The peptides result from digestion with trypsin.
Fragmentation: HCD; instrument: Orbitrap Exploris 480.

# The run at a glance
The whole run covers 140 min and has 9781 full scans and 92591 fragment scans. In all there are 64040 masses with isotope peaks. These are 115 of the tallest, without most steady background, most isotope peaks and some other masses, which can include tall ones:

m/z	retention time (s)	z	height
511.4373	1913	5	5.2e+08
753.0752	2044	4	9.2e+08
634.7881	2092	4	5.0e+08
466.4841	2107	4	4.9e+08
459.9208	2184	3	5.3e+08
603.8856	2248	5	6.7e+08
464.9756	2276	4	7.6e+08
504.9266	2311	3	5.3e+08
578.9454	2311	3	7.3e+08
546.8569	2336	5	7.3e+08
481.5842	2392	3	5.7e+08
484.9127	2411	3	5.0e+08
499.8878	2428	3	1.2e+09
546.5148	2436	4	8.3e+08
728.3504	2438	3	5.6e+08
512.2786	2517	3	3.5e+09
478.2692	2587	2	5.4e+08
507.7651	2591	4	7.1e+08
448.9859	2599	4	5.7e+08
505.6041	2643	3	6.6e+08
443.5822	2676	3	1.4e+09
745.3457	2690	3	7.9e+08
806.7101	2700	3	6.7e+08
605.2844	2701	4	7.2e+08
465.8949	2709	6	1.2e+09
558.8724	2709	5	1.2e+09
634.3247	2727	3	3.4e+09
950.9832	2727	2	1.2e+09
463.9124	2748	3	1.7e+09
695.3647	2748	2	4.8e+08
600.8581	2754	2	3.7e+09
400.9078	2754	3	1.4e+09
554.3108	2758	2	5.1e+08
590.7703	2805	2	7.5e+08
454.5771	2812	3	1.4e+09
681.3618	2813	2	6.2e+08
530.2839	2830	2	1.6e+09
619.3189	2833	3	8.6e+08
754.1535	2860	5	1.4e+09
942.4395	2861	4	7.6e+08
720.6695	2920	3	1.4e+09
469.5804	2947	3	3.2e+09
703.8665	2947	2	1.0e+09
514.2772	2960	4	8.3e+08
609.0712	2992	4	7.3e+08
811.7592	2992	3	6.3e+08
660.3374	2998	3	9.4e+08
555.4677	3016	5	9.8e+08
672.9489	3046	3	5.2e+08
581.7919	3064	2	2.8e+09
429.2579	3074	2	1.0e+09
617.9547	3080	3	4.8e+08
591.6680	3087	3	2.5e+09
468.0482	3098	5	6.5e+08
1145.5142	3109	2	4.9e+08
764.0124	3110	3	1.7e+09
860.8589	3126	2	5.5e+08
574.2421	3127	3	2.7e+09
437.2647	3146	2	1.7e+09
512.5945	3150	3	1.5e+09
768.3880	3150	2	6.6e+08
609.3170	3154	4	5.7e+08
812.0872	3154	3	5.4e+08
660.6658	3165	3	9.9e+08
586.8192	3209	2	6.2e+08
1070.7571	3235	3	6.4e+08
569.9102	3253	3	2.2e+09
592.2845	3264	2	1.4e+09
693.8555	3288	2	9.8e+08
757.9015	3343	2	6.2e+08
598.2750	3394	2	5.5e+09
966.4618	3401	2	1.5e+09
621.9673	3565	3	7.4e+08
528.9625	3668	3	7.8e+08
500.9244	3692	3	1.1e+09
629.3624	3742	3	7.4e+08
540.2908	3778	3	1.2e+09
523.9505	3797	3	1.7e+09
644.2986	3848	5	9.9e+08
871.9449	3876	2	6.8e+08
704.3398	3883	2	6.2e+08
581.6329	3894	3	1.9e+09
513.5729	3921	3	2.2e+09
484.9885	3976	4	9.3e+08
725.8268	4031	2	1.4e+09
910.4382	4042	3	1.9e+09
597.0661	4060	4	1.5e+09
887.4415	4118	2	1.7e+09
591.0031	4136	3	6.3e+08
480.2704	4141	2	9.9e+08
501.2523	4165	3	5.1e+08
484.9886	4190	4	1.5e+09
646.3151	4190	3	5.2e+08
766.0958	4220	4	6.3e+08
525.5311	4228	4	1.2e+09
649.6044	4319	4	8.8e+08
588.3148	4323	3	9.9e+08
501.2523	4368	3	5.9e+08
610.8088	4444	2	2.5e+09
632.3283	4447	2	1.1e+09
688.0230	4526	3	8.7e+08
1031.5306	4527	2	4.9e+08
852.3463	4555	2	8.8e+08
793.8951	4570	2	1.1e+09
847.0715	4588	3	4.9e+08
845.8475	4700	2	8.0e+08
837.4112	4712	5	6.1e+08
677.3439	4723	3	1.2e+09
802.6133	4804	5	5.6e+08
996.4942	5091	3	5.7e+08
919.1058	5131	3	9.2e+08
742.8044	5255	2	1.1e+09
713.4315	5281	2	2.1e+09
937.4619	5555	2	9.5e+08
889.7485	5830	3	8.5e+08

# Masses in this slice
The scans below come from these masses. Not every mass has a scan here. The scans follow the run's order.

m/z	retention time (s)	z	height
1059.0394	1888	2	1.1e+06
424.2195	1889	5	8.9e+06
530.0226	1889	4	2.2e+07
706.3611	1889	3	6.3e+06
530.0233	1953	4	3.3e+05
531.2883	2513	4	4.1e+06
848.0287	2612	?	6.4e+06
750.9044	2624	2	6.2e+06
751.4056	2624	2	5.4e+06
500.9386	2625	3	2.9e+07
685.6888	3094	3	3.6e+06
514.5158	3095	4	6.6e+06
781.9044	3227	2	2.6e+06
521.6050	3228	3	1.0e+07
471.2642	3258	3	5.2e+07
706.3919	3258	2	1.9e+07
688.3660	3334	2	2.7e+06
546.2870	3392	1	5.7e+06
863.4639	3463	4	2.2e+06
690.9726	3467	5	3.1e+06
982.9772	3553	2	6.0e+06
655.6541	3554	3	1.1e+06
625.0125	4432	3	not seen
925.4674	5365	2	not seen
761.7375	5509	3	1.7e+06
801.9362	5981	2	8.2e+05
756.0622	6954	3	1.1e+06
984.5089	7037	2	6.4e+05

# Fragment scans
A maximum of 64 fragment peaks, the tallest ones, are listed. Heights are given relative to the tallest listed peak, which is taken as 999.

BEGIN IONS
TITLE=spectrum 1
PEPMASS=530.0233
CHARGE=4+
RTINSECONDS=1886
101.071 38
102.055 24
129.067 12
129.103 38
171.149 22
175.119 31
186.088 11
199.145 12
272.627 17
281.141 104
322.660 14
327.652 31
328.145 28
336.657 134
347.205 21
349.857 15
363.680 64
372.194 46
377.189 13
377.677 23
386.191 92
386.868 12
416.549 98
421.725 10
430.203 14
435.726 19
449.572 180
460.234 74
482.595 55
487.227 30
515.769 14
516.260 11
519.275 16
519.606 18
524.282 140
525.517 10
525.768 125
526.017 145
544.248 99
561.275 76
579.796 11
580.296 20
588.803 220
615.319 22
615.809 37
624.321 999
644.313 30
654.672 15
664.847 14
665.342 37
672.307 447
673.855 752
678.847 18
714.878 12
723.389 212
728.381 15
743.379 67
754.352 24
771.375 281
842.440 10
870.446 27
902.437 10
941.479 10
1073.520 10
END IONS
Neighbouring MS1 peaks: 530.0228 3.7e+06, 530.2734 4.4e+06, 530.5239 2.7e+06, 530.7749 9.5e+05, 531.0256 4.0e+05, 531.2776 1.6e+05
Hits:
#1 GRESGGQVVAEKGRETETAR 0.99
Assigned peaks:
| m/z | ion |
|---|---|
| 175.119 | y1+ |
| 347.205 | y3+ |
| 460.234 | y8++ |
| 524.282 | y9++ |
| 349.857 | y9+++ |
| 588.803 | y10++ |
| 624.321 | y11++ |
| 416.549 | y11+++ |
| 673.855 | y12++ |
| 449.572 | y12+++ |
| 723.389 | y13++ |
| 482.595 | y13+++ |
| 430.203 | b4+ |
| 487.227 | b5+ |
| 544.248 | b6+ |
| 272.627 | b6++ |
| 672.307 | b7+ |
| 336.657 | b7++ |
| 771.375 | b8+ |
| 386.191 | b8++ |
| 870.446 | b9+ |
| 435.726 | b9++ |
| 941.479 | b10+ |
| 902.437 | y8-NH3+ |
| 515.769 | y9-NH3++ |
| 579.796 | y10-H2O++ |
| 615.319 | y11-H2O++ |
| 615.809 | y11-NH3++ |
| 664.847 | y12-H2O++ |
| 665.342 | y12-NH3++ |
| 714.878 | y13-NH3++ |
| 327.652 | b7-H2O++ |
| 328.145 | b7-NH3++ |
| 754.352 | b8-NH3+ |
| 377.189 | b8-H2O++ |
| 377.677 | b8-NH3++ |
| 644.313 | a7+ |
| 743.379 | a8+ |
| 525.517 | p-H2O++++ |
| 525.768 | p-NH3++++ |
| 171.149 | internal VV-CO |
| 186.088 | internal GQ |
| 199.145 | internal VV |
| 101.071 | immonium Q |
| 102.055 | immonium E |
| 526.017 | p-NH3++++ M+1 |

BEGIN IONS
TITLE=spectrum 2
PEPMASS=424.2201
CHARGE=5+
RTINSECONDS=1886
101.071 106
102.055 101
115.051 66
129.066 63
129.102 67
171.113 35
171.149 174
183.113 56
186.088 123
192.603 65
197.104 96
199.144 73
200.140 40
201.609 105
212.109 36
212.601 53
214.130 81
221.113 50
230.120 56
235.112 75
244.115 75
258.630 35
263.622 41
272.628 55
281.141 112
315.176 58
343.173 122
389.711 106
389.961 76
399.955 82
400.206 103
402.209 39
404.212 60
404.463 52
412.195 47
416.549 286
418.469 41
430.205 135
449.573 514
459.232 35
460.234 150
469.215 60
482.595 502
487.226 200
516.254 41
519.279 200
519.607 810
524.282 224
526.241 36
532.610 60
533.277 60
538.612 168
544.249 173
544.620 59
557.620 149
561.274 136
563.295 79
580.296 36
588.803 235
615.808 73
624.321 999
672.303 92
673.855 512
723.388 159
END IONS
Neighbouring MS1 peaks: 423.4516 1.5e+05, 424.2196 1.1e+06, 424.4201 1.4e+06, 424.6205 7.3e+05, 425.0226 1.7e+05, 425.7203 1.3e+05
Same neutral mass as scan 1, in a different charge state and at about the same time. Shared peaks include scan 1's y9++, y10++, y11++, y11+++, y12++, y12+++, y13++ and y13+++.
Hits:
#1 GRESGGQVVAEKGRETETAR 0.99
Assigned peaks:
| m/z | ion |
|---|---|
| 460.234 | y8++ |
| 524.282 | y9++ |
| 588.803 | y10++ |
| 624.321 | y11++ |
| 416.549 | y11+++ |
| 673.855 | y12++ |
| 449.573 | y12+++ |
| 723.388 | y13++ |
| 482.595 | y13+++ |
| 563.295 | y16+++ |
| 214.130 | b2+ |
| 343.173 | b3+ |
| 430.205 | b4+ |
| 487.226 | b5+ |
| 244.115 | b5++ |
| 544.249 | b6+ |
| 272.628 | b6++ |
| 672.303 | b7+ |
| 615.808 | y11-NH3++ |
| 197.104 | b2-NH3+ |
| 412.195 | b4-H2O+ |
| 469.215 | b5-H2O+ |
| 235.112 | b5-H2O++ |
| 526.241 | b6-H2O+ |
| 263.622 | b6-H2O++ |
| 315.176 | a3+ |
| 402.209 | a4+ |
| 459.232 | a5+ |
| 516.254 | a6+ |
| 115.051 | internal GG |
| 171.113 | internal VA |
| 171.149 | internal VV-CO |
| 186.088 | internal GQ |
| 199.144 | internal VV |
| 101.071 | immonium Q |
| 102.055 | immonium E |

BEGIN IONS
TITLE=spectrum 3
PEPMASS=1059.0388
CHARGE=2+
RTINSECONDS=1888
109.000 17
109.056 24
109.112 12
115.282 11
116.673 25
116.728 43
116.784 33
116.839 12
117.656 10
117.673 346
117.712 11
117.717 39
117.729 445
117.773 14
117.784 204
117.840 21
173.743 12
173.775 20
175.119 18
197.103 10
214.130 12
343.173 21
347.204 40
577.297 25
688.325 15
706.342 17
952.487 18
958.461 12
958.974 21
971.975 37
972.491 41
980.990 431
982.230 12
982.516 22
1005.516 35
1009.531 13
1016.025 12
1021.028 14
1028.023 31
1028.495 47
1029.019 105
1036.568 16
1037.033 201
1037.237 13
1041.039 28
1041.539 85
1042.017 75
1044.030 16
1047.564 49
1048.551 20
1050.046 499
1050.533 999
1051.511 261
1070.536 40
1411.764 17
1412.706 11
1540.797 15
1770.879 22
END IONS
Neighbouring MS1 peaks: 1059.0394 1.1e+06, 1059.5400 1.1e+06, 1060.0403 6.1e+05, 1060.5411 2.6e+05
Hits:
#1 GRESGGQVVAEKGRETETAR 0.90
Assigned peaks:
| m/z | ion |
|---|---|
| 175.119 | y1+ |
| 347.204 | y3+ |
| 577.297 | y5+ |
| 706.342 | y6+ |
| 1047.564 | y9+ |
| 952.487 | y18++ |
| 214.130 | b2+ |
| 343.173 | b3+ |
| 1070.536 | b11+ |
| 1411.764 | b14+ |
| 1540.797 | b15+ |
| 1770.879 | b17+ |
| 971.975 | b19++ |
| 688.325 | y6-H2O+ |
| 197.103 | b2-NH3+ |
| 1050.046 | p-H2O++ |
| 1050.533 | p-NH3++ |

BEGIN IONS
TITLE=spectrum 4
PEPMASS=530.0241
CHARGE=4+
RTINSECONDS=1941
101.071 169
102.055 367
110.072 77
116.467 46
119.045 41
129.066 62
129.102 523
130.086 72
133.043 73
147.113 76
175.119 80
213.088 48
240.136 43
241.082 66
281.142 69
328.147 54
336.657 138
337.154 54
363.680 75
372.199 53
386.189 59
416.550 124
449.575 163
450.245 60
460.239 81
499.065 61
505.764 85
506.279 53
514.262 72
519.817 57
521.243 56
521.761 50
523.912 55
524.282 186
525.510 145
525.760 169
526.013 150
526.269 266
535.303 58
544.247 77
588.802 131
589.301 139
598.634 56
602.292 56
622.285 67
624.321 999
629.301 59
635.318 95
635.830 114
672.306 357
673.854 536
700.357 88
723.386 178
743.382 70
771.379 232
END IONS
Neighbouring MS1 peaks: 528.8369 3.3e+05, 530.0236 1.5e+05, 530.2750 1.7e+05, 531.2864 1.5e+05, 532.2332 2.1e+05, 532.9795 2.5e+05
Same neutral mass as scan 2, in a different charge state. Shared peaks include scan 2's b7+, y9++, y10++, y11++, y11+++, y12++, y12+++ and y13++.
Hits:
#1 GRESGGQVVAEKGRETETAR 0.99
Assigned peaks:
| m/z | ion |
|---|---|
| 175.119 | y1+ |
| 524.282 | y9++ |
| 588.802 | y10++ |
| 624.321 | y11++ |
| 416.550 | y11+++ |
| 673.854 | y12++ |
| 449.575 | y12+++ |
| 723.386 | y13++ |
| 635.318 | y18+++ |
| 544.247 | b6+ |
| 672.306 | b7+ |
| 336.657 | b7++ |
| 771.379 | b8+ |
| 386.189 | b8++ |
| 514.262 | b15+++ |
| 328.147 | b7-NH3++ |
| 743.382 | a8+ |
| 525.760 | p-NH3++++ |
| 101.071 | immonium Q |
| 102.055 | immonium E |
| 526.013 | p-NH3++++ M+1 |
| 589.301 | y10++ M+1 |

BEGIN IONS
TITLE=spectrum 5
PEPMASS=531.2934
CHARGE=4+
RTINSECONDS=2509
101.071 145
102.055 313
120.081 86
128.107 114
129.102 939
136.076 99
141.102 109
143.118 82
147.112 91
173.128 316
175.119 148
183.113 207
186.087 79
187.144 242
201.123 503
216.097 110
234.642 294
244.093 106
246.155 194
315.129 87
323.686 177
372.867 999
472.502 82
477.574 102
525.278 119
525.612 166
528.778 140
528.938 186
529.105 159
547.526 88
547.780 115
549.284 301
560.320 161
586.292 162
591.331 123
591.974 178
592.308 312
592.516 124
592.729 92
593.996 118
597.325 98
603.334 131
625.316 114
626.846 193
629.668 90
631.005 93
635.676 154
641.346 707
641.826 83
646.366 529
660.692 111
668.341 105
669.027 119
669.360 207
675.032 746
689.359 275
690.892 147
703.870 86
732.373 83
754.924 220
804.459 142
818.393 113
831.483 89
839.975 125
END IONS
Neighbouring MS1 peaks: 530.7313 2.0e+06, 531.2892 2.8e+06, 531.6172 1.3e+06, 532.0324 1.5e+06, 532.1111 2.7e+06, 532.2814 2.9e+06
Hits:
#1 VTNEAVQKAAAALKGSDHRR 0.99
Assigned peaks:
| m/z | ion |
|---|---|
| 175.119 | y1+ |
| 234.642 | y3++ |
| 591.331 | y11++ |
| 626.846 | y12++ |
| 690.892 | y13++ |
| 754.924 | y14++ |
| 804.459 | y15++ |
| 839.975 | y16++ |
| 560.320 | y16+++ |
| 603.334 | y17+++ |
| 641.346 | y18+++ |
| 675.032 | y19+++ |
| 201.123 | b2+ |
| 183.113 | b2-H2O+ |
| 173.128 | a2+ |
| 315.129 | internal NEA |
| 101.071 | immonium Q |
| 102.055 | immonium E |

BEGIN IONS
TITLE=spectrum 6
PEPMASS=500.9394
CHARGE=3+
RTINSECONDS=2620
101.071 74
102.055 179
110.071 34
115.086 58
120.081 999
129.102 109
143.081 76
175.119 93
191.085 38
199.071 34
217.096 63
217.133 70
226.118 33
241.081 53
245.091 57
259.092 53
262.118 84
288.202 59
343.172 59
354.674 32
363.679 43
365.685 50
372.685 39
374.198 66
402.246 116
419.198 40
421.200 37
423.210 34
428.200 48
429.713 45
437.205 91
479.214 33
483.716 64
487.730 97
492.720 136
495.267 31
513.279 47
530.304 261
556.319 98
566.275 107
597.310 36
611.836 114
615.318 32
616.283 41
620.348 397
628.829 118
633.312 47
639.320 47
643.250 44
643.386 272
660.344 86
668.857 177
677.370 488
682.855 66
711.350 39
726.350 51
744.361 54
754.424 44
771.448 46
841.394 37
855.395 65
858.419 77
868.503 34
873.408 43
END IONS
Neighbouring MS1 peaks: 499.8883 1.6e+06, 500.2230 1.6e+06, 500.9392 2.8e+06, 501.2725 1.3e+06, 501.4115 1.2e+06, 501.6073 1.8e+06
Hits:
#1 FNQRSPQLQNLR 0.99
Assigned peaks:
| m/z | ion |
|---|---|
| 175.119 | y1+ |
| 288.202 | y2+ |
| 402.246 | y3+ |
| 530.304 | y4+ |
| 643.386 | y5+ |
| 771.448 | y6+ |
| 868.503 | y7+ |
| 556.319 | y9++ |
| 620.348 | y10++ |
| 677.370 | y11++ |
| 262.118 | b2+ |
| 633.312 | b5+ |
| 365.685 | b6++ |
| 858.419 | b7+ |
| 429.713 | b7++ |
| 513.279 | y4-NH3+ |
| 754.424 | y6-NH3+ |
| 611.836 | y10-NH3++ |
| 668.857 | y11-NH3++ |
| 245.091 | b2-NH3+ |
| 616.283 | b5-NH3+ |
| 841.394 | b7-NH3+ |
| 421.200 | b7-NH3++ |
| 495.267 | p-NH3+++ |
| 226.118 | internal PQ |
| 101.071 | immonium Q |
| 120.081 | immonium F |

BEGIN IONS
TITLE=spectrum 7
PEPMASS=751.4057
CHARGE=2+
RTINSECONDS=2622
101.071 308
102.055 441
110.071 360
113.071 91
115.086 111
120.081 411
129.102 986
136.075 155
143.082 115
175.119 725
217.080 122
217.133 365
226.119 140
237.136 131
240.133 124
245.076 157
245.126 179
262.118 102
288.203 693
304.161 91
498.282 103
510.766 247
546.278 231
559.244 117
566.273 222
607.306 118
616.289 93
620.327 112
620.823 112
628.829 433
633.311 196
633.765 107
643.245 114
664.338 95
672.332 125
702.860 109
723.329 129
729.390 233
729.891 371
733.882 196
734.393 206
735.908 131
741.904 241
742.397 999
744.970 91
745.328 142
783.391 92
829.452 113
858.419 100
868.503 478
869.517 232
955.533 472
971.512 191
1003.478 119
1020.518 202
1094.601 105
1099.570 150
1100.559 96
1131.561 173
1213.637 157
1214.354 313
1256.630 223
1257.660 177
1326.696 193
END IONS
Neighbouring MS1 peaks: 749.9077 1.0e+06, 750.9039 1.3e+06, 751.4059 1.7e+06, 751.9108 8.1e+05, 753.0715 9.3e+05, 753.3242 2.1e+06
Hits:
#1 FNQRSPQLQNLR as its M+1 isotope 0.99
Assigned peaks:
| m/z | ion |
|---|---|
| 175.119 | y1+ |
| 288.203 | y2+ |
| 868.503 | y7+ |
| 955.533 | y8+ |
| 262.118 | b2+ |
| 546.278 | b4+ |
| 633.311 | b5+ |
| 858.419 | b7+ |
| 971.512 | b8+ |
| 1099.570 | b9+ |
| 607.306 | b10++ |
| 1326.696 | b11+ |
| 1094.601 | y9-NH3+ |
| 616.289 | b5-NH3+ |
| 741.904 | p-H2O++ |
| 742.397 | p-NH3++ |
| 101.071 | immonium Q |
| 120.081 | immonium F |

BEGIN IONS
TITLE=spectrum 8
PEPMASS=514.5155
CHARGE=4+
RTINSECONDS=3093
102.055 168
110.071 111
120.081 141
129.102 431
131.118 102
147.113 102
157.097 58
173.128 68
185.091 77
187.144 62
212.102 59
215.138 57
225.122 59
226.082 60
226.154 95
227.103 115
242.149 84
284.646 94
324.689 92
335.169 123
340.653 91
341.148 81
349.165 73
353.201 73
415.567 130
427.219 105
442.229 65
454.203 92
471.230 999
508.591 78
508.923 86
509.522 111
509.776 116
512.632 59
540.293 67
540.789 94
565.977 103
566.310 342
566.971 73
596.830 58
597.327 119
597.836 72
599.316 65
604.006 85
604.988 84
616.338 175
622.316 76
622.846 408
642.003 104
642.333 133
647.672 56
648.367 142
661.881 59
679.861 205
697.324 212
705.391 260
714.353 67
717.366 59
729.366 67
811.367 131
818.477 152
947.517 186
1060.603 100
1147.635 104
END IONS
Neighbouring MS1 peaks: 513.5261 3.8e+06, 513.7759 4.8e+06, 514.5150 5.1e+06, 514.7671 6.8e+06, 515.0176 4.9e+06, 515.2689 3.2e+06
Hits:
#1 ARENPENPSIELGPEFKK 0.99
Assigned peaks:
| m/z | ion |
|---|---|
| 147.113 | y1+ |
| 648.367 | y5+ |
| 324.689 | y5++ |
| 705.391 | y6+ |
| 353.201 | y6++ |
| 818.477 | y7+ |
| 947.517 | y8+ |
| 1060.603 | y9+ |
| 1147.635 | y10+ |
| 622.846 | y11++ |
| 415.567 | y11+++ |
| 679.861 | y12++ |
| 471.230 | b4+ |
| 284.646 | b5++ |
| 697.324 | b6+ |
| 349.165 | b6++ |
| 811.367 | b7+ |
| 129.102 | y1-H2O+ |
| 454.203 | b4-NH3+ |
| 340.653 | b6-NH3++ |
| 157.097 | internal PS-CO |
| 185.091 | internal PS |
| 212.102 | internal NP |
| 227.103 | internal PE |
| 341.148 | internal ENP |
| 427.219 | internal PSIE |
| 597.327 | internal PSIELG |
| 102.055 | immonium E |
| 120.081 | immonium F |

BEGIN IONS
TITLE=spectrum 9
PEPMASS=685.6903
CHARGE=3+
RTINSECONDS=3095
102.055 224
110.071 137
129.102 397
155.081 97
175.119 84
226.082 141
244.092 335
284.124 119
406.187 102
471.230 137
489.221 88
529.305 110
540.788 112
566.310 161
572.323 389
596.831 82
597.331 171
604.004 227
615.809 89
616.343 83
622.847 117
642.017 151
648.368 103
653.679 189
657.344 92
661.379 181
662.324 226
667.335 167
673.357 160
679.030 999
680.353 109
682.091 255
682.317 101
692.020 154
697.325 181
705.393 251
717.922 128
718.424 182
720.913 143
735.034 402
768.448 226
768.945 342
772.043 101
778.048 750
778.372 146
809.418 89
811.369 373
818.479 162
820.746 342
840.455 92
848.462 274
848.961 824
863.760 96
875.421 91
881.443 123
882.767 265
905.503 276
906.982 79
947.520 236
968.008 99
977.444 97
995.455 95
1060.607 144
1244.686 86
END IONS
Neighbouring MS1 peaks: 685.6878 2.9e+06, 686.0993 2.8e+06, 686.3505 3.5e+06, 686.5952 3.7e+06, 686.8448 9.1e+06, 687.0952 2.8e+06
The same neutral mass as scan 8, at another charge and at about the same time. The peaks in common include scan 8's b6+, b7+, y5+, y6+, y7+, y8+, y9+ and y11++.
Hits:
#1 ARENPENPSIELGPEFKK 0.90
Assigned peaks:
| m/z | ion |
|---|---|
| 648.368 | y5+ |
| 705.393 | y6+ |
| 818.479 | y7+ |
| 947.520 | y8+ |
| 1060.607 | y9+ |
| 1244.686 | y11+ |
| 622.847 | y11++ |
| 471.230 | b4+ |
| 697.325 | b6+ |
| 811.369 | b7+ |
| 406.187 | b7++ |
| 995.455 | b9+ |
| 129.102 | y1-H2O+ |
| 977.444 | b9-H2O+ |
| 489.221 | b9-H2O++ |
| 102.055 | immonium E |

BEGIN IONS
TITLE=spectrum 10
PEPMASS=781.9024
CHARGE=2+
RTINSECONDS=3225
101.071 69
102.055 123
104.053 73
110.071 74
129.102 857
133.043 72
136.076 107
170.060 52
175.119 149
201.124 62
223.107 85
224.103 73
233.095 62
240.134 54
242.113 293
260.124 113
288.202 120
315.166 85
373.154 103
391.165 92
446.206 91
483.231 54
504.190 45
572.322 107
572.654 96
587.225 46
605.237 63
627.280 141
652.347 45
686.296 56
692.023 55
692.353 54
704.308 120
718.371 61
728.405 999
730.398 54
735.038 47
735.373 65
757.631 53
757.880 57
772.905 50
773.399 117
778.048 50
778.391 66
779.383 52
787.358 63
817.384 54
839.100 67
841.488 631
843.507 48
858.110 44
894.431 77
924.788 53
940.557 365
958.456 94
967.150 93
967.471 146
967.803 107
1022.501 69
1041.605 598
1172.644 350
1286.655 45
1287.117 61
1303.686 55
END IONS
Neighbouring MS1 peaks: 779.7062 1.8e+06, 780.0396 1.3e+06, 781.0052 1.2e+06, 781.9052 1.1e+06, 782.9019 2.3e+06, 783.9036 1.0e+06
Hits:
#1 GTTMMTVLPEQAKR 0.99
Assigned peaks:
| m/z | ion |
|---|---|
| 175.119 | y1+ |
| 728.405 | y6+ |
| 841.488 | y7+ |
| 940.557 | y8+ |
| 1041.605 | y9+ |
| 1172.644 | y10+ |
| 1303.686 | y11+ |
| 652.347 | y11++ |
| 260.124 | b3+ |
| 391.165 | b4+ |
| 1286.655 | y11-NH3+ |
| 242.113 | b3-H2O+ |
| 373.154 | b4-H2O+ |
| 504.190 | b5-H2O+ |
| 605.237 | b6-H2O+ |
| 704.308 | b7-H2O+ |
| 772.905 | p-H2O++ |
| 773.399 | p-NH3++ |
| 201.124 | internal TV |
| 233.095 | internal TM |
| 101.071 | immonium Q |
| 102.055 | immonium E |
| 104.053 | immonium M |

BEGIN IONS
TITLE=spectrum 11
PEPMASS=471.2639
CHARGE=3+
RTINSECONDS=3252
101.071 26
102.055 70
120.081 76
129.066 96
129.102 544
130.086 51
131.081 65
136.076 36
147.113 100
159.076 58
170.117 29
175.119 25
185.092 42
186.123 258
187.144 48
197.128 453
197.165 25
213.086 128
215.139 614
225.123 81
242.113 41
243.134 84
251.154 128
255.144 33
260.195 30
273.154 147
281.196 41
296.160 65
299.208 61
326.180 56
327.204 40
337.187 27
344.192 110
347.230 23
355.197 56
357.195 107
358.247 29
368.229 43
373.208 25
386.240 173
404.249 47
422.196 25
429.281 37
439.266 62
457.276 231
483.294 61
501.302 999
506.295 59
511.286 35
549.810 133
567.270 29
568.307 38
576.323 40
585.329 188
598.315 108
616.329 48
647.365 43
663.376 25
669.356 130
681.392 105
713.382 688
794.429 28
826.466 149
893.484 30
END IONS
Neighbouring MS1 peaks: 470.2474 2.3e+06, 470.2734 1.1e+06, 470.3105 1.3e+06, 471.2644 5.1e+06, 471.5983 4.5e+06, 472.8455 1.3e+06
Hits:
#1 EIASGKIPDPGSLK 0.99
Assigned peaks:
| m/z | ion |
|---|---|
| 147.113 | y1+ |
| 260.195 | y2+ |
| 347.230 | y3+ |
| 404.249 | y4+ |
| 501.302 | y5+ |
| 251.154 | y5++ |
| 616.329 | y6+ |
| 713.382 | y7+ |
| 357.195 | y7++ |
| 826.466 | y8+ |
| 506.295 | y10++ |
| 549.810 | y11++ |
| 585.329 | y12++ |
| 243.134 | b2+ |
| 129.102 | y1-H2O+ |
| 130.086 | y1-NH3+ |
| 386.240 | y4-H2O+ |
| 483.294 | y5-H2O+ |
| 598.315 | y6-H2O+ |
| 576.323 | y12-H2O++ |
| 225.123 | b2-H2O+ |
| 296.160 | b3-H2O+ |
| 568.307 | b6-H2O+ |
| 681.392 | b7-H2O+ |
| 102.055 | a1+ |
| 215.139 | a2+ |
| 131.081 | internal AS-CO |
| 159.076 | internal AS |
| 185.092 | internal PD-CO |
| 186.123 | internal GK |
| 213.086 | internal PD |
| 242.113 | internal PGS |
| 255.144 | internal SGK-H2O |
| 273.154 | internal SGK |
| 299.208 | internal GKI |
| 344.192 | internal ASGK |
| 355.197 | internal PGSL |

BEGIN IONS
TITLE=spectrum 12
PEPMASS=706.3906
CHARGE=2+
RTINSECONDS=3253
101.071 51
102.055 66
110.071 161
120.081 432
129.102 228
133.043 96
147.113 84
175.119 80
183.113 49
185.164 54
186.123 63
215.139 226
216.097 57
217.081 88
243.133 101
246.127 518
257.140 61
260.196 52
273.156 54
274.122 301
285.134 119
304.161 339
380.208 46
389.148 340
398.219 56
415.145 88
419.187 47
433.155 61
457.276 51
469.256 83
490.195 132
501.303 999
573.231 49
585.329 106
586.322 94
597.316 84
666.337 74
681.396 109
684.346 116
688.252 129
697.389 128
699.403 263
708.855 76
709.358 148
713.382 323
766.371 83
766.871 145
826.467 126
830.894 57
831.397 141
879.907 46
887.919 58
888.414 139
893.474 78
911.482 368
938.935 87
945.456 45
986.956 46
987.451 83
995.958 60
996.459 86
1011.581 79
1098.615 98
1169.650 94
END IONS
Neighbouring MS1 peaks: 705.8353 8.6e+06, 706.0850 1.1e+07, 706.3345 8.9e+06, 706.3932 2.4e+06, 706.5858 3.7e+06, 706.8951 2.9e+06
Same neutral mass as scan 11, at another charge and at about the same time. Shared peaks include that scan's b2+, y1+, y2+, y5+, y7+, y8+ and y12++.
Hits:
#1 EIASGKIPDPGSLK 0.99
Assigned peaks:
| m/z | ion |
|---|---|
| 147.113 | y1+ |
| 260.196 | y2+ |
| 501.303 | y5+ |
| 713.382 | y7+ |
| 826.467 | y8+ |
| 1011.581 | y10+ |
| 1098.615 | y11+ |
| 1169.650 | y12+ |
| 585.329 | y12++ |
| 243.133 | b2+ |
| 586.322 | b6+ |
| 699.403 | b7+ |
| 911.482 | b9+ |
| 129.102 | y1-H2O+ |
| 681.396 | b7-H2O+ |
| 893.474 | b9-H2O+ |
| 102.055 | a1+ |
| 215.139 | a2+ |
| 697.389 | p-H2O++ |
| 216.097 | internal ASG |
| 273.156 | internal SGK |
Likely co-fragmented peptide: HFLAQSFNTNEDTAEKLRSPDDER, 4+, precursor 705.83. Ions: y1+ 175.119, b2+ 285.134, y2+ 304.161, b3+ 398.219, y3+ 419.187, b4+ 469.256, b5+ 597.316, b6+ 684.346, b8+ 945.456

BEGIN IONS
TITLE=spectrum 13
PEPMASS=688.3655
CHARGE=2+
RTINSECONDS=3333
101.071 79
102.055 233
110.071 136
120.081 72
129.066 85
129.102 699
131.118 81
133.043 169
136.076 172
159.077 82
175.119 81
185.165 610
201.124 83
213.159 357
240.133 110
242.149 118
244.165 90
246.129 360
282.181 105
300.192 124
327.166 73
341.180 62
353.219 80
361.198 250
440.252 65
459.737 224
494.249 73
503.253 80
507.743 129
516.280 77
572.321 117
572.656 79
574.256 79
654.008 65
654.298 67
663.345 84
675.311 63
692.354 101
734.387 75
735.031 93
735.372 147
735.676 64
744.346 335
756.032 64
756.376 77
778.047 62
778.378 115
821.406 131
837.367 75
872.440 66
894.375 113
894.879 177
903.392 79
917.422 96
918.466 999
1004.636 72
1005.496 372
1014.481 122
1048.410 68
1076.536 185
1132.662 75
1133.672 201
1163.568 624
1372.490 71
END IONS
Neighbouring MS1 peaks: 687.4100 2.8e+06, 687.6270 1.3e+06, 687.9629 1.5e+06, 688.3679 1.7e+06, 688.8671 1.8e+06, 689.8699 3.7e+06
Hits:
#1 VLSASPSAFSANPK 0.99
Assigned peaks:
| m/z | ion |
|---|---|
| 244.165 | y2+ |
| 516.280 | y5+ |
| 663.345 | y6+ |
| 734.387 | y7+ |
| 918.466 | y9+ |
| 459.737 | y9++ |
| 1005.496 | y10+ |
| 503.253 | y10++ |
| 1076.536 | y11+ |
| 1163.568 | y12+ |
| 213.159 | b2+ |
| 300.192 | b3+ |
| 129.102 | y1-H2O+ |
| 341.180 | y3-NH3+ |
| 494.249 | y10-H2O++ |
| 282.181 | b3-H2O+ |
| 353.219 | b4-H2O+ |
| 440.252 | b5-H2O+ |
| 185.165 | a2+ |
| 159.077 | internal SA |
| 201.124 | internal LS |
| 120.081 | immonium F |

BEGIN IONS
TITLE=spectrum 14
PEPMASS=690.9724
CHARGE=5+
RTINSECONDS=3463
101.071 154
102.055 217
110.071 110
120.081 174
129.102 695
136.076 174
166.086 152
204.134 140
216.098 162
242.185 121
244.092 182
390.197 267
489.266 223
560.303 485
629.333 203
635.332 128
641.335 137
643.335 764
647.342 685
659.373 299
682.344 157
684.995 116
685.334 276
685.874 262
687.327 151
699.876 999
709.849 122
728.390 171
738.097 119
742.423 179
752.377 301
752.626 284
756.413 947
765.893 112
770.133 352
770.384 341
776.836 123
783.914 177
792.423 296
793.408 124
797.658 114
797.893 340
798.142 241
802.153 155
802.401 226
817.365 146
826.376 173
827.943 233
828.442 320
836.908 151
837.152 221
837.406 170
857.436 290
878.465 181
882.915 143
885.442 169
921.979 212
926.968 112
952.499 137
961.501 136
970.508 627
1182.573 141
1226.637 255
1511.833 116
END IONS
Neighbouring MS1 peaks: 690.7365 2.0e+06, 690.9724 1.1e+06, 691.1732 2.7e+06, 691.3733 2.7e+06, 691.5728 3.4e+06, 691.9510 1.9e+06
Hits:
#1 IKEAEEKTEGGILLPSTAQTKPQGGEVVAVGEGK 0.90
Assigned peaks:
| m/z | ion |
|---|---|
| 204.134 | y2+ |
| 390.197 | y4+ |
| 489.266 | y5+ |
| 560.303 | y6+ |
| 659.373 | y7+ |
| 1226.637 | y13+ |
| 728.390 | y15++ |
| 792.423 | y16++ |
| 827.943 | y17++ |
| 878.465 | y18++ |
| 921.979 | y19++ |
| 970.508 | y20++ |
| 647.342 | y20+++ |
| 242.185 | b2+ |
| 828.442 | b7+ |
| 643.335 | b12++ |
| 699.876 | b13++ |
| 1511.833 | b14+ |
| 756.413 | b14++ |
| 129.102 | y1-H2O+ |
| 783.914 | y16-NH3++ |
| 961.501 | y20-H2O++ |
| 682.344 | b6-H2O+ |
| 244.092 | internal EGG |
| 101.071 | immonium Q |
| 102.055 | immonium E |

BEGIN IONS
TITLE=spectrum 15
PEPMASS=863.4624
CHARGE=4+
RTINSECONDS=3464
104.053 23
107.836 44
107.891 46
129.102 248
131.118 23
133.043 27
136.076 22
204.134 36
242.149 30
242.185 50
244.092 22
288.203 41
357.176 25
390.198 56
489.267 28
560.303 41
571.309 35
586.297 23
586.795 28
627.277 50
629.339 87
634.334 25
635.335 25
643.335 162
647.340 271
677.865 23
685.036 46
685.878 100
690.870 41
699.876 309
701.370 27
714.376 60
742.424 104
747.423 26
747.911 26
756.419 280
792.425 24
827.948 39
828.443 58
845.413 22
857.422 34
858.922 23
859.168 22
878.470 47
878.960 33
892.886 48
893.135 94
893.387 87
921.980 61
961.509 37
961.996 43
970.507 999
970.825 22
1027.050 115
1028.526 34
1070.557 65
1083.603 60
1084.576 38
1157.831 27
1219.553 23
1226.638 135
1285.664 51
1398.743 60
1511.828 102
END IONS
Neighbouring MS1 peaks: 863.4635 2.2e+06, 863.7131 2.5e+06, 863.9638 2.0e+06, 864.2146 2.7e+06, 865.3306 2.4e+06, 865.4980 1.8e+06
The same neutral mass as scan 14, in a different charge state and at about the same time. The peaks in common include scan 14's y6+, y13+, y16++, y17++, y18++, y19++, y20++ and y20+++.
Hits:
#1 IKEAEEKTEGGILLPSTAQTKPQGGEVVAVGEGK 0.99
Assigned peaks:
| m/z | ion |
|---|---|
| 204.134 | y2+ |
| 390.198 | y4+ |
| 489.267 | y5+ |
| 560.303 | y6+ |
| 1226.638 | y13+ |
| 677.865 | y14++ |
| 792.425 | y16++ |
| 827.948 | y17++ |
| 878.470 | y18++ |
| 921.980 | y19++ |
| 970.507 | y20++ |
| 647.340 | y20+++ |
| 1027.050 | y21++ |
| 685.036 | y21+++ |
| 1070.557 | y32+++ |
| 242.185 | b2+ |
| 571.309 | b5+ |
| 828.443 | b7+ |
| 586.795 | b11++ |
| 1285.664 | b12+ |
| 643.335 | b12++ |
| 1398.743 | b13+ |
| 699.876 | b13++ |
| 1511.828 | b14+ |
| 756.419 | b14++ |
| 129.102 | y1-H2O+ |
| 961.509 | y20-H2O++ |
| 961.996 | y20-NH3++ |
| 634.334 | b12-H2O++ |
| 690.870 | b13-H2O++ |
| 747.911 | b14-NH3++ |
| 244.092 | internal EGG |
| 357.176 | internal EGGI |

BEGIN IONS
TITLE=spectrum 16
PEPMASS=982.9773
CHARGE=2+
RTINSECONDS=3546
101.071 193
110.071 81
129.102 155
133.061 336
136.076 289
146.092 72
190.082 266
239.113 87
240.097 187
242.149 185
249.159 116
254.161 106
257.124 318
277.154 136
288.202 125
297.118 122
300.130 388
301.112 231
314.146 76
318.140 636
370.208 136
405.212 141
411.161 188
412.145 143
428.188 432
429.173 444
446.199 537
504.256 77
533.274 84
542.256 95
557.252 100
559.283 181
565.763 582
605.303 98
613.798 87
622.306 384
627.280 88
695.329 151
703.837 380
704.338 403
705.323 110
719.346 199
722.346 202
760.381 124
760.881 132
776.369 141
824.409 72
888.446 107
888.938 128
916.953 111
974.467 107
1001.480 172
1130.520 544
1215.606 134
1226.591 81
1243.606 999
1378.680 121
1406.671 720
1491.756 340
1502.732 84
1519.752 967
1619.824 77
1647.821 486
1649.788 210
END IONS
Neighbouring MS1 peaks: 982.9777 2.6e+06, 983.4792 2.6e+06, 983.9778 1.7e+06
Hits:
#1 RPSYTNGPQEIYIQQGN 0.99
Assigned peaks:
| m/z | ion |
|---|---|
| 133.061 | y1+ |
| 190.082 | y2+ |
| 318.140 | y3+ |
| 446.199 | y4+ |
| 559.283 | y5+ |
| 722.346 | y6+ |
| 254.161 | b2+ |
| 504.256 | b4+ |
| 605.303 | b5+ |
| 719.346 | b6+ |
| 776.369 | b7+ |
| 1001.480 | b9+ |
| 1130.520 | b10+ |
| 565.763 | b10++ |
| 1243.606 | b11+ |
| 622.306 | b11++ |
| 1406.671 | b12+ |
| 703.837 | b12++ |
| 1519.752 | b13+ |
| 760.381 | b13++ |
| 1647.821 | b14+ |
| 824.409 | b14++ |
| 888.446 | b15++ |
| 916.953 | b16++ |
| 300.130 | y3-H2O+ |
| 301.112 | y3-NH3+ |
| 428.188 | y4-H2O+ |
| 429.173 | y4-NH3+ |
| 542.256 | y5-NH3+ |
| 705.323 | y6-NH3+ |
| 557.252 | b10-NH3++ |
| 613.798 | b11-NH3++ |
| 695.329 | b12-NH3++ |
| 1502.732 | b13-NH3+ |
| 1215.606 | a11+ |
| 1378.680 | a12+ |
| 1491.756 | a13+ |
| 1619.824 | a14+ |
| 974.467 | p-NH3++ |
| 242.149 | internal IQ |
| 249.159 | internal IY-CO |
| 257.124 | internal QQ |
| 277.154 | internal IY |
| 314.146 | internal QQG |
| 370.208 | internal IQQ |
| 405.212 | internal YIQ |
| 533.274 | internal YIQQ |
| 101.071 | immonium Q |
| 136.076 | immonium Y |
| 704.338 | b12++ M+1 |
| 760.881 | b13++ M+1 |

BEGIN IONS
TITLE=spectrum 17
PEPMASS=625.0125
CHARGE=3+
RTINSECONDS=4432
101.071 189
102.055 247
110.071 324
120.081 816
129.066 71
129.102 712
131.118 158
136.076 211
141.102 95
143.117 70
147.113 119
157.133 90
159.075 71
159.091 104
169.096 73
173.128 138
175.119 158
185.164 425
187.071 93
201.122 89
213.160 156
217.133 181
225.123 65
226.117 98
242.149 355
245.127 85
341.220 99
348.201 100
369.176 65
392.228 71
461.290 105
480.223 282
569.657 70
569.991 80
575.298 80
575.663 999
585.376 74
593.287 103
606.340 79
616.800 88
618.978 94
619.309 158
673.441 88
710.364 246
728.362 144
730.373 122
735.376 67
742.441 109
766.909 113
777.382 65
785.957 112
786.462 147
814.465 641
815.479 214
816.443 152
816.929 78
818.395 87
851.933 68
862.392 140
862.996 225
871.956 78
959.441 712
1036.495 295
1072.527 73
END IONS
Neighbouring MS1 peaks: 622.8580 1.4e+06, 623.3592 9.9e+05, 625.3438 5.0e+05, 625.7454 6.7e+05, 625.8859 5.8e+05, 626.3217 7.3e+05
Hits:
#1 IQVIPLHLPPGDTSTER 0.99
Assigned peaks:
| m/z | ion |
|---|---|
| 175.119 | y1+ |
| 593.287 | y5+ |
| 862.392 | y8+ |
| 959.441 | y9+ |
| 480.223 | y9++ |
| 1072.527 | y10+ |
| 710.364 | y13++ |
| 766.909 | y14++ |
| 816.443 | y15++ |
| 242.149 | b2+ |
| 341.220 | b3+ |
| 871.956 | y16-NH3++ |
| 225.123 | b2-NH3+ |
| 348.201 | internal PLH |
| 461.290 | internal IPLH |
| 101.071 | immonium Q |
| 102.055 | immonium E |
| 110.071 | immonium H |

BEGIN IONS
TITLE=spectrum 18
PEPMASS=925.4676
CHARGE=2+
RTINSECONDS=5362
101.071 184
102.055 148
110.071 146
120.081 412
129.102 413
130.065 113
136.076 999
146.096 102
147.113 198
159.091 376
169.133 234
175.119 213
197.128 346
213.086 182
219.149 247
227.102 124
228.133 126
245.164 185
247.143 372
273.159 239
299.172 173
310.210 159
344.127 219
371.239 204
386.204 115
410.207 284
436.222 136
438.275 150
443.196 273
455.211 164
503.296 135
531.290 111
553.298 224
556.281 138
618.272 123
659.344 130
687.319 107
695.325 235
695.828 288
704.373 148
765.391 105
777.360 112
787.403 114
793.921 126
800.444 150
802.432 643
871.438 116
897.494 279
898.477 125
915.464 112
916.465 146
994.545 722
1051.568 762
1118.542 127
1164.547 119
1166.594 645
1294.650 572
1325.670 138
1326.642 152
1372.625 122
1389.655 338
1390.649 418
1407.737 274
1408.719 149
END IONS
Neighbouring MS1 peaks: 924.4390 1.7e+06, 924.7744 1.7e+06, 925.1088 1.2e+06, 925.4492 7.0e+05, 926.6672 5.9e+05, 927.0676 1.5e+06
Hits:
#1 DMPVLQDGPPPGGFAPVR 0.99
Assigned peaks:
| m/z | ion |
|---|---|
| 175.119 | y1+ |
| 371.239 | y3+ |
| 800.444 | y8+ |
| 897.494 | y9+ |
| 994.545 | y10+ |
| 1051.568 | y11+ |
| 1166.594 | y12+ |
| 1294.650 | y13+ |
| 1407.737 | y14+ |
| 704.373 | y14++ |
| 802.432 | y16++ |
| 344.127 | b3+ |
| 443.196 | b4+ |
| 556.281 | b5+ |
| 793.921 | y16-NH3++ |
| 1390.649 | b14-H2O+ |
| 916.465 | p-H2O++ |
| 169.133 | internal PV-CO |
| 197.128 | internal PV |
| 310.210 | internal PVL |
| 553.298 | internal PVLQD |
| 101.071 | immonium Q |
| 120.081 | immonium F |
Likely co-fragmented peptide: VFYLAGNPDIEYPETM(ox)QQQQQQK, 3+, precursor 924.44. Ions: y1+ 147.113, b2+ 247.143, b3+ 410.207, y4+ 531.290, y5+ 659.344, b7+ 765.391, y6+ 787.403, y7+ 915.464

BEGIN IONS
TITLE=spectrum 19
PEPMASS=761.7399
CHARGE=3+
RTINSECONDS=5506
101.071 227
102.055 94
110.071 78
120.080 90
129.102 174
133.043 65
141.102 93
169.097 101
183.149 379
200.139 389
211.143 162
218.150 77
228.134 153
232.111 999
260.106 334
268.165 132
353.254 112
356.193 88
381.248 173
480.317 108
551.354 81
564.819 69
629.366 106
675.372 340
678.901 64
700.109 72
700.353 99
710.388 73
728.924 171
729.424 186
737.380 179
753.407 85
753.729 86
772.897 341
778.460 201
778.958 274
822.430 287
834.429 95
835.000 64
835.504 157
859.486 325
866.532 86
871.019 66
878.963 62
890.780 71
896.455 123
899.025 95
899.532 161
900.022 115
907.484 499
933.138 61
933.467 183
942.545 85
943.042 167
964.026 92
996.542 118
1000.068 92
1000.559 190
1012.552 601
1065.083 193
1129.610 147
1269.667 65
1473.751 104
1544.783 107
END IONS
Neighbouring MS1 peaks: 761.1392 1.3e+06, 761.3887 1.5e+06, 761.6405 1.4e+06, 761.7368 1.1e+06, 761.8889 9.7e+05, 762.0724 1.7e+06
Hits:
#1 C(cam)VPIGLVAGFC(cam)IHPTGLSSVAK 0.99
Assigned peaks:
| m/z | ion |
|---|---|
| 218.150 | y2+ |
| 859.486 | y9+ |
| 996.542 | y10+ |
| 1269.667 | y12+ |
| 1473.751 | y14+ |
| 737.380 | y14++ |
| 1544.783 | y15+ |
| 772.897 | y15++ |
| 822.430 | y16++ |
| 907.484 | y18++ |
| 964.026 | y19++ |
| 1012.552 | y20++ |
| 675.372 | y20+++ |
| 260.106 | b2+ |
| 129.102 | y1-H2O+ |
| 200.139 | y2-H2O+ |
| 700.353 | y13-NH3++ |
| 133.043 | a1+ |
| 232.111 | a2+ |
| 183.149 | internal PI-CO |
| 211.143 | internal PI |
| 228.134 | internal VAG |
| 268.165 | internal PIG |
| 381.248 | internal PIGL |
| 480.317 | internal PIGLV |
| 551.354 | internal PIGLVA |
| 110.071 | immonium H |
| 120.080 | immonium F |

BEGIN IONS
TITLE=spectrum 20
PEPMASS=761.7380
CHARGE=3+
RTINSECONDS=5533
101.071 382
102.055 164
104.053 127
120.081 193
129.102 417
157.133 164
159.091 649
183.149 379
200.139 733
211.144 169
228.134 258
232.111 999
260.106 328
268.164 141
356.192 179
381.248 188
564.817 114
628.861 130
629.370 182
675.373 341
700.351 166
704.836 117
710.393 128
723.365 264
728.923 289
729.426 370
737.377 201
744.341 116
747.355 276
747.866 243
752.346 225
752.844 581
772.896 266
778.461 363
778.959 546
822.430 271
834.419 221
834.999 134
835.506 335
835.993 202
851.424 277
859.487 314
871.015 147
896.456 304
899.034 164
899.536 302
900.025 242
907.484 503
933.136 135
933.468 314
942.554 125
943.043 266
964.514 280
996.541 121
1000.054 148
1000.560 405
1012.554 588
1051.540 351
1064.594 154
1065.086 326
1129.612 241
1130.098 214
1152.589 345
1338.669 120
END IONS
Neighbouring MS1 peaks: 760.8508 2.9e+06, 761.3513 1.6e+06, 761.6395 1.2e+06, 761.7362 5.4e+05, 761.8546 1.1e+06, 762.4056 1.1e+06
The same precursor as scan 19 and at about the same time. Recurring here: scan 19's y9+, y10+, y14++, y15++, y16++, y18++, y20++ and y20+++.
Hits:
#1 C(cam)VPIGLVAGFC(cam)IHPTGLSSVAK 0.90
Assigned peaks:
| m/z | ion |
|---|---|
| 859.487 | y9+ |
| 996.541 | y10+ |
| 737.377 | y14++ |
| 772.896 | y15++ |
| 822.430 | y16++ |
| 907.484 | y18++ |
| 1012.554 | y20++ |
| 675.373 | y20+++ |
| 260.106 | b2+ |
| 129.102 | y1-H2O+ |
| 200.139 | y2-H2O+ |
| 700.351 | y13-NH3++ |
| 232.111 | a2+ |
| 228.134 | internal VAG |
| 268.164 | internal PIG |
| 381.248 | internal PIGL |
| 120.081 | immonium F |

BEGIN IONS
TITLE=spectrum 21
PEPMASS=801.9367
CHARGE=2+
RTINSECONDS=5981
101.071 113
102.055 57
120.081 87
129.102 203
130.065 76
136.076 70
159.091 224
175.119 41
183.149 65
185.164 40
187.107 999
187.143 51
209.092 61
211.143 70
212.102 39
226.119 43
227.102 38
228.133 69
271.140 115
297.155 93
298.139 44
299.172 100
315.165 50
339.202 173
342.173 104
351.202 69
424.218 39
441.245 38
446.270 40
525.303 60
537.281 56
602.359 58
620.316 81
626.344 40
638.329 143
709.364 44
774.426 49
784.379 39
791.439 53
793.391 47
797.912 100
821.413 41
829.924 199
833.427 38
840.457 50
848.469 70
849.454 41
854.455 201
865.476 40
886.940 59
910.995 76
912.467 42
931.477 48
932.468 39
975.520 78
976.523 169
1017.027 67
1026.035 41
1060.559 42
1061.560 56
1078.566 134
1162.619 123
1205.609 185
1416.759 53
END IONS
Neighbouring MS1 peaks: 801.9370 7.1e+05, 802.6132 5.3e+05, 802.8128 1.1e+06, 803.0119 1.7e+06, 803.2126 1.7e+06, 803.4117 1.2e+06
Hits:
#1 VNGVAPGPVWTPIQPA 0.90
Assigned peaks:
| m/z | ion |
|---|---|
| 187.107 | y2+ |
| 315.165 | y3+ |
| 525.303 | y5+ |
| 626.344 | y6+ |
| 1162.619 | y11+ |
| 271.140 | b3+ |
| 441.245 | b5+ |
| 791.439 | b9+ |
| 1078.566 | b11+ |
| 1416.759 | b14+ |
| 297.155 | y3-H2O+ |
| 298.139 | y3-NH3+ |
| 424.218 | b5-NH3+ |
| 1060.559 | b11-H2O+ |
| 226.119 | internal APG |
| 228.133 | internal GVA |
| 339.202 | internal PIQ |
| 351.202 | internal PGPV |
| 537.281 | internal PGPVW |
| 638.329 | internal PGPVWT |
| 101.071 | immonium Q |
| 159.091 | immonium W |

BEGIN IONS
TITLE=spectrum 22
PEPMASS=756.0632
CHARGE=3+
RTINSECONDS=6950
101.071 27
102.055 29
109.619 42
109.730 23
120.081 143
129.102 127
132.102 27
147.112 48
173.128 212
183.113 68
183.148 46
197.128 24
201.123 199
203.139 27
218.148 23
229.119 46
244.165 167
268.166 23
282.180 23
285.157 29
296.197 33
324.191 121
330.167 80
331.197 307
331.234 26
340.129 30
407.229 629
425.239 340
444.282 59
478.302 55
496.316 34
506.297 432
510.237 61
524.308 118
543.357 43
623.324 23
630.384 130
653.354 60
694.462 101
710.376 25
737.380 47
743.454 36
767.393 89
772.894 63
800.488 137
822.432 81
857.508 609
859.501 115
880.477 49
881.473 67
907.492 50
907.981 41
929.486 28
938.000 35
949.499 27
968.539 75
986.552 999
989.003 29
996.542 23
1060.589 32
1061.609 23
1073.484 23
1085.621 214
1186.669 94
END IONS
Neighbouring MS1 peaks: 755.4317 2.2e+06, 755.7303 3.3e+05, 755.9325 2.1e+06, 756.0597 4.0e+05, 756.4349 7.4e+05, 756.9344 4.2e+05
Relative to scan 20, this peptide measures about 17.02 Da lighter. Recurring here: that scan's y9+, y10+, y14++, y15++, y16++ and y18++.
Hits:
#1 C(pyrocam)VPIGLVAGFC(cam)IHPTGLSSVAK 0.70
Assigned peaks:
| m/z | ion |
|---|---|
| 147.112 | y1+ |
| 218.148 | y2+ |
| 331.197 | y7++ |
| 859.501 | y9+ |
| 996.542 | y10+ |
| 737.380 | y14++ |
| 772.894 | y15++ |
| 822.432 | y16++ |
| 907.492 | y18++ |
| 340.129 | b3+ |
| 510.237 | b5+ |
| 623.324 | b6+ |
| 129.102 | y1-H2O+ |
| 201.123 | y2-NH3+ |
| 120.081 | immonium F |

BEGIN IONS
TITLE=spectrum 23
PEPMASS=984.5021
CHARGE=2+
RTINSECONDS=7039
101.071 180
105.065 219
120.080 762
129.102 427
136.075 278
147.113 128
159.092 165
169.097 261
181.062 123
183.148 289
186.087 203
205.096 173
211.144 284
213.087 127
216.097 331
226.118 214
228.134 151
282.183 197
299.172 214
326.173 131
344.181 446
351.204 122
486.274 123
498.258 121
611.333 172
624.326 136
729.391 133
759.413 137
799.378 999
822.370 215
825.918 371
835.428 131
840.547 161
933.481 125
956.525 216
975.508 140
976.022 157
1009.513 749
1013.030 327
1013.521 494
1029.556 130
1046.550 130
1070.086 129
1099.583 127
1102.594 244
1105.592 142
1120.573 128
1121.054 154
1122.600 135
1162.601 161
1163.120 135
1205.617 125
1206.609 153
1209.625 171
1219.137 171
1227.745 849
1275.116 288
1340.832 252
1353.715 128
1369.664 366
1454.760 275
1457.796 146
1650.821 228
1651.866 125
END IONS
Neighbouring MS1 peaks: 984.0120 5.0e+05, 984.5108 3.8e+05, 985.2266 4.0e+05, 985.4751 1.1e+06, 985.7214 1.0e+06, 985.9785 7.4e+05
Hits:
#1 GFLPAIC(cam)SLPIPGYMFGK 0.90
Assigned peaks:
| m/z | ion |
|---|---|
| 147.113 | y1+ |
| 351.204 | y3+ |
| 799.378 | y7+ |
| 1009.513 | y9+ |
| 1122.600 | y10+ |
| 1209.625 | y11+ |
| 1369.664 | y12+ |
| 1650.821 | y15+ |
| 825.918 | y15++ |
| 205.096 | b2+ |
| 486.274 | b5+ |
| 129.102 | y1-H2O+ |
| 1105.592 | y10-NH3+ |
| 975.508 | p-H2O++ |
| 282.183 | internal LPA |
| 120.080 | immonium F |
| 136.075 | immonium Y |

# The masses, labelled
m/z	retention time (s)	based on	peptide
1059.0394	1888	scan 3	GRESGGQVVAEKGRETETAR
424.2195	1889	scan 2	GRESGGQVVAEKGRETETAR
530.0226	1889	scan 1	GRESGGQVVAEKGRETETAR
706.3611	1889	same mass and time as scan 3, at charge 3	GRESGGQVVAEKGRETETAR
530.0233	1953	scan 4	GRESGGQVVAEKGRETETAR
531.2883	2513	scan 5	VTNEAVQKAAAALKGSDHRR
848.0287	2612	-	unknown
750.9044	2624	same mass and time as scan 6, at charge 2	FNQRSPQLQNLR
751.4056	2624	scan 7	FNQRSPQLQNLR as its M+1 isotope
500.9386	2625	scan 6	FNQRSPQLQNLR
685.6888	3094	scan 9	ARENPENPSIELGPEFKK
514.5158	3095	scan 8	ARENPENPSIELGPEFKK
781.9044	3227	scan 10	GTTMMTVLPEQAKR
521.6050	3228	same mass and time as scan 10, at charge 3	GTTMMTVLPEQAKR
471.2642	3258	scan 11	EIASGKIPDPGSLK
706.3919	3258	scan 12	EIASGKIPDPGSLK
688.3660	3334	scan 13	VLSASPSAFSANPK
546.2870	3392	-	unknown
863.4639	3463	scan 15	IKEAEEKTEGGILLPSTAQTKPQGGEVVAVGEGK
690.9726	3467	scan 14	IKEAEEKTEGGILLPSTAQTKPQGGEVVAVGEGK
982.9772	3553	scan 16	RPSYTNGPQEIYIQQGN
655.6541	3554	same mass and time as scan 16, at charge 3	RPSYTNGPQEIYIQQGN
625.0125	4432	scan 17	IQVIPLHLPPGDTSTER
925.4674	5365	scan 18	DMPVLQDGPPPGGFAPVR
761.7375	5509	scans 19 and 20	C(cam)VPIGLVAGFC(cam)IHPTGLSSVAK
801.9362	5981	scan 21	VNGVAPGPVWTPIQPA
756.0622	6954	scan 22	C(pyrocam)VPIGLVAGFC(cam)IHPTGLSSVAK (uncertain)
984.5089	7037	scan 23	GFLPAIC(cam)SLPIPGYMFGK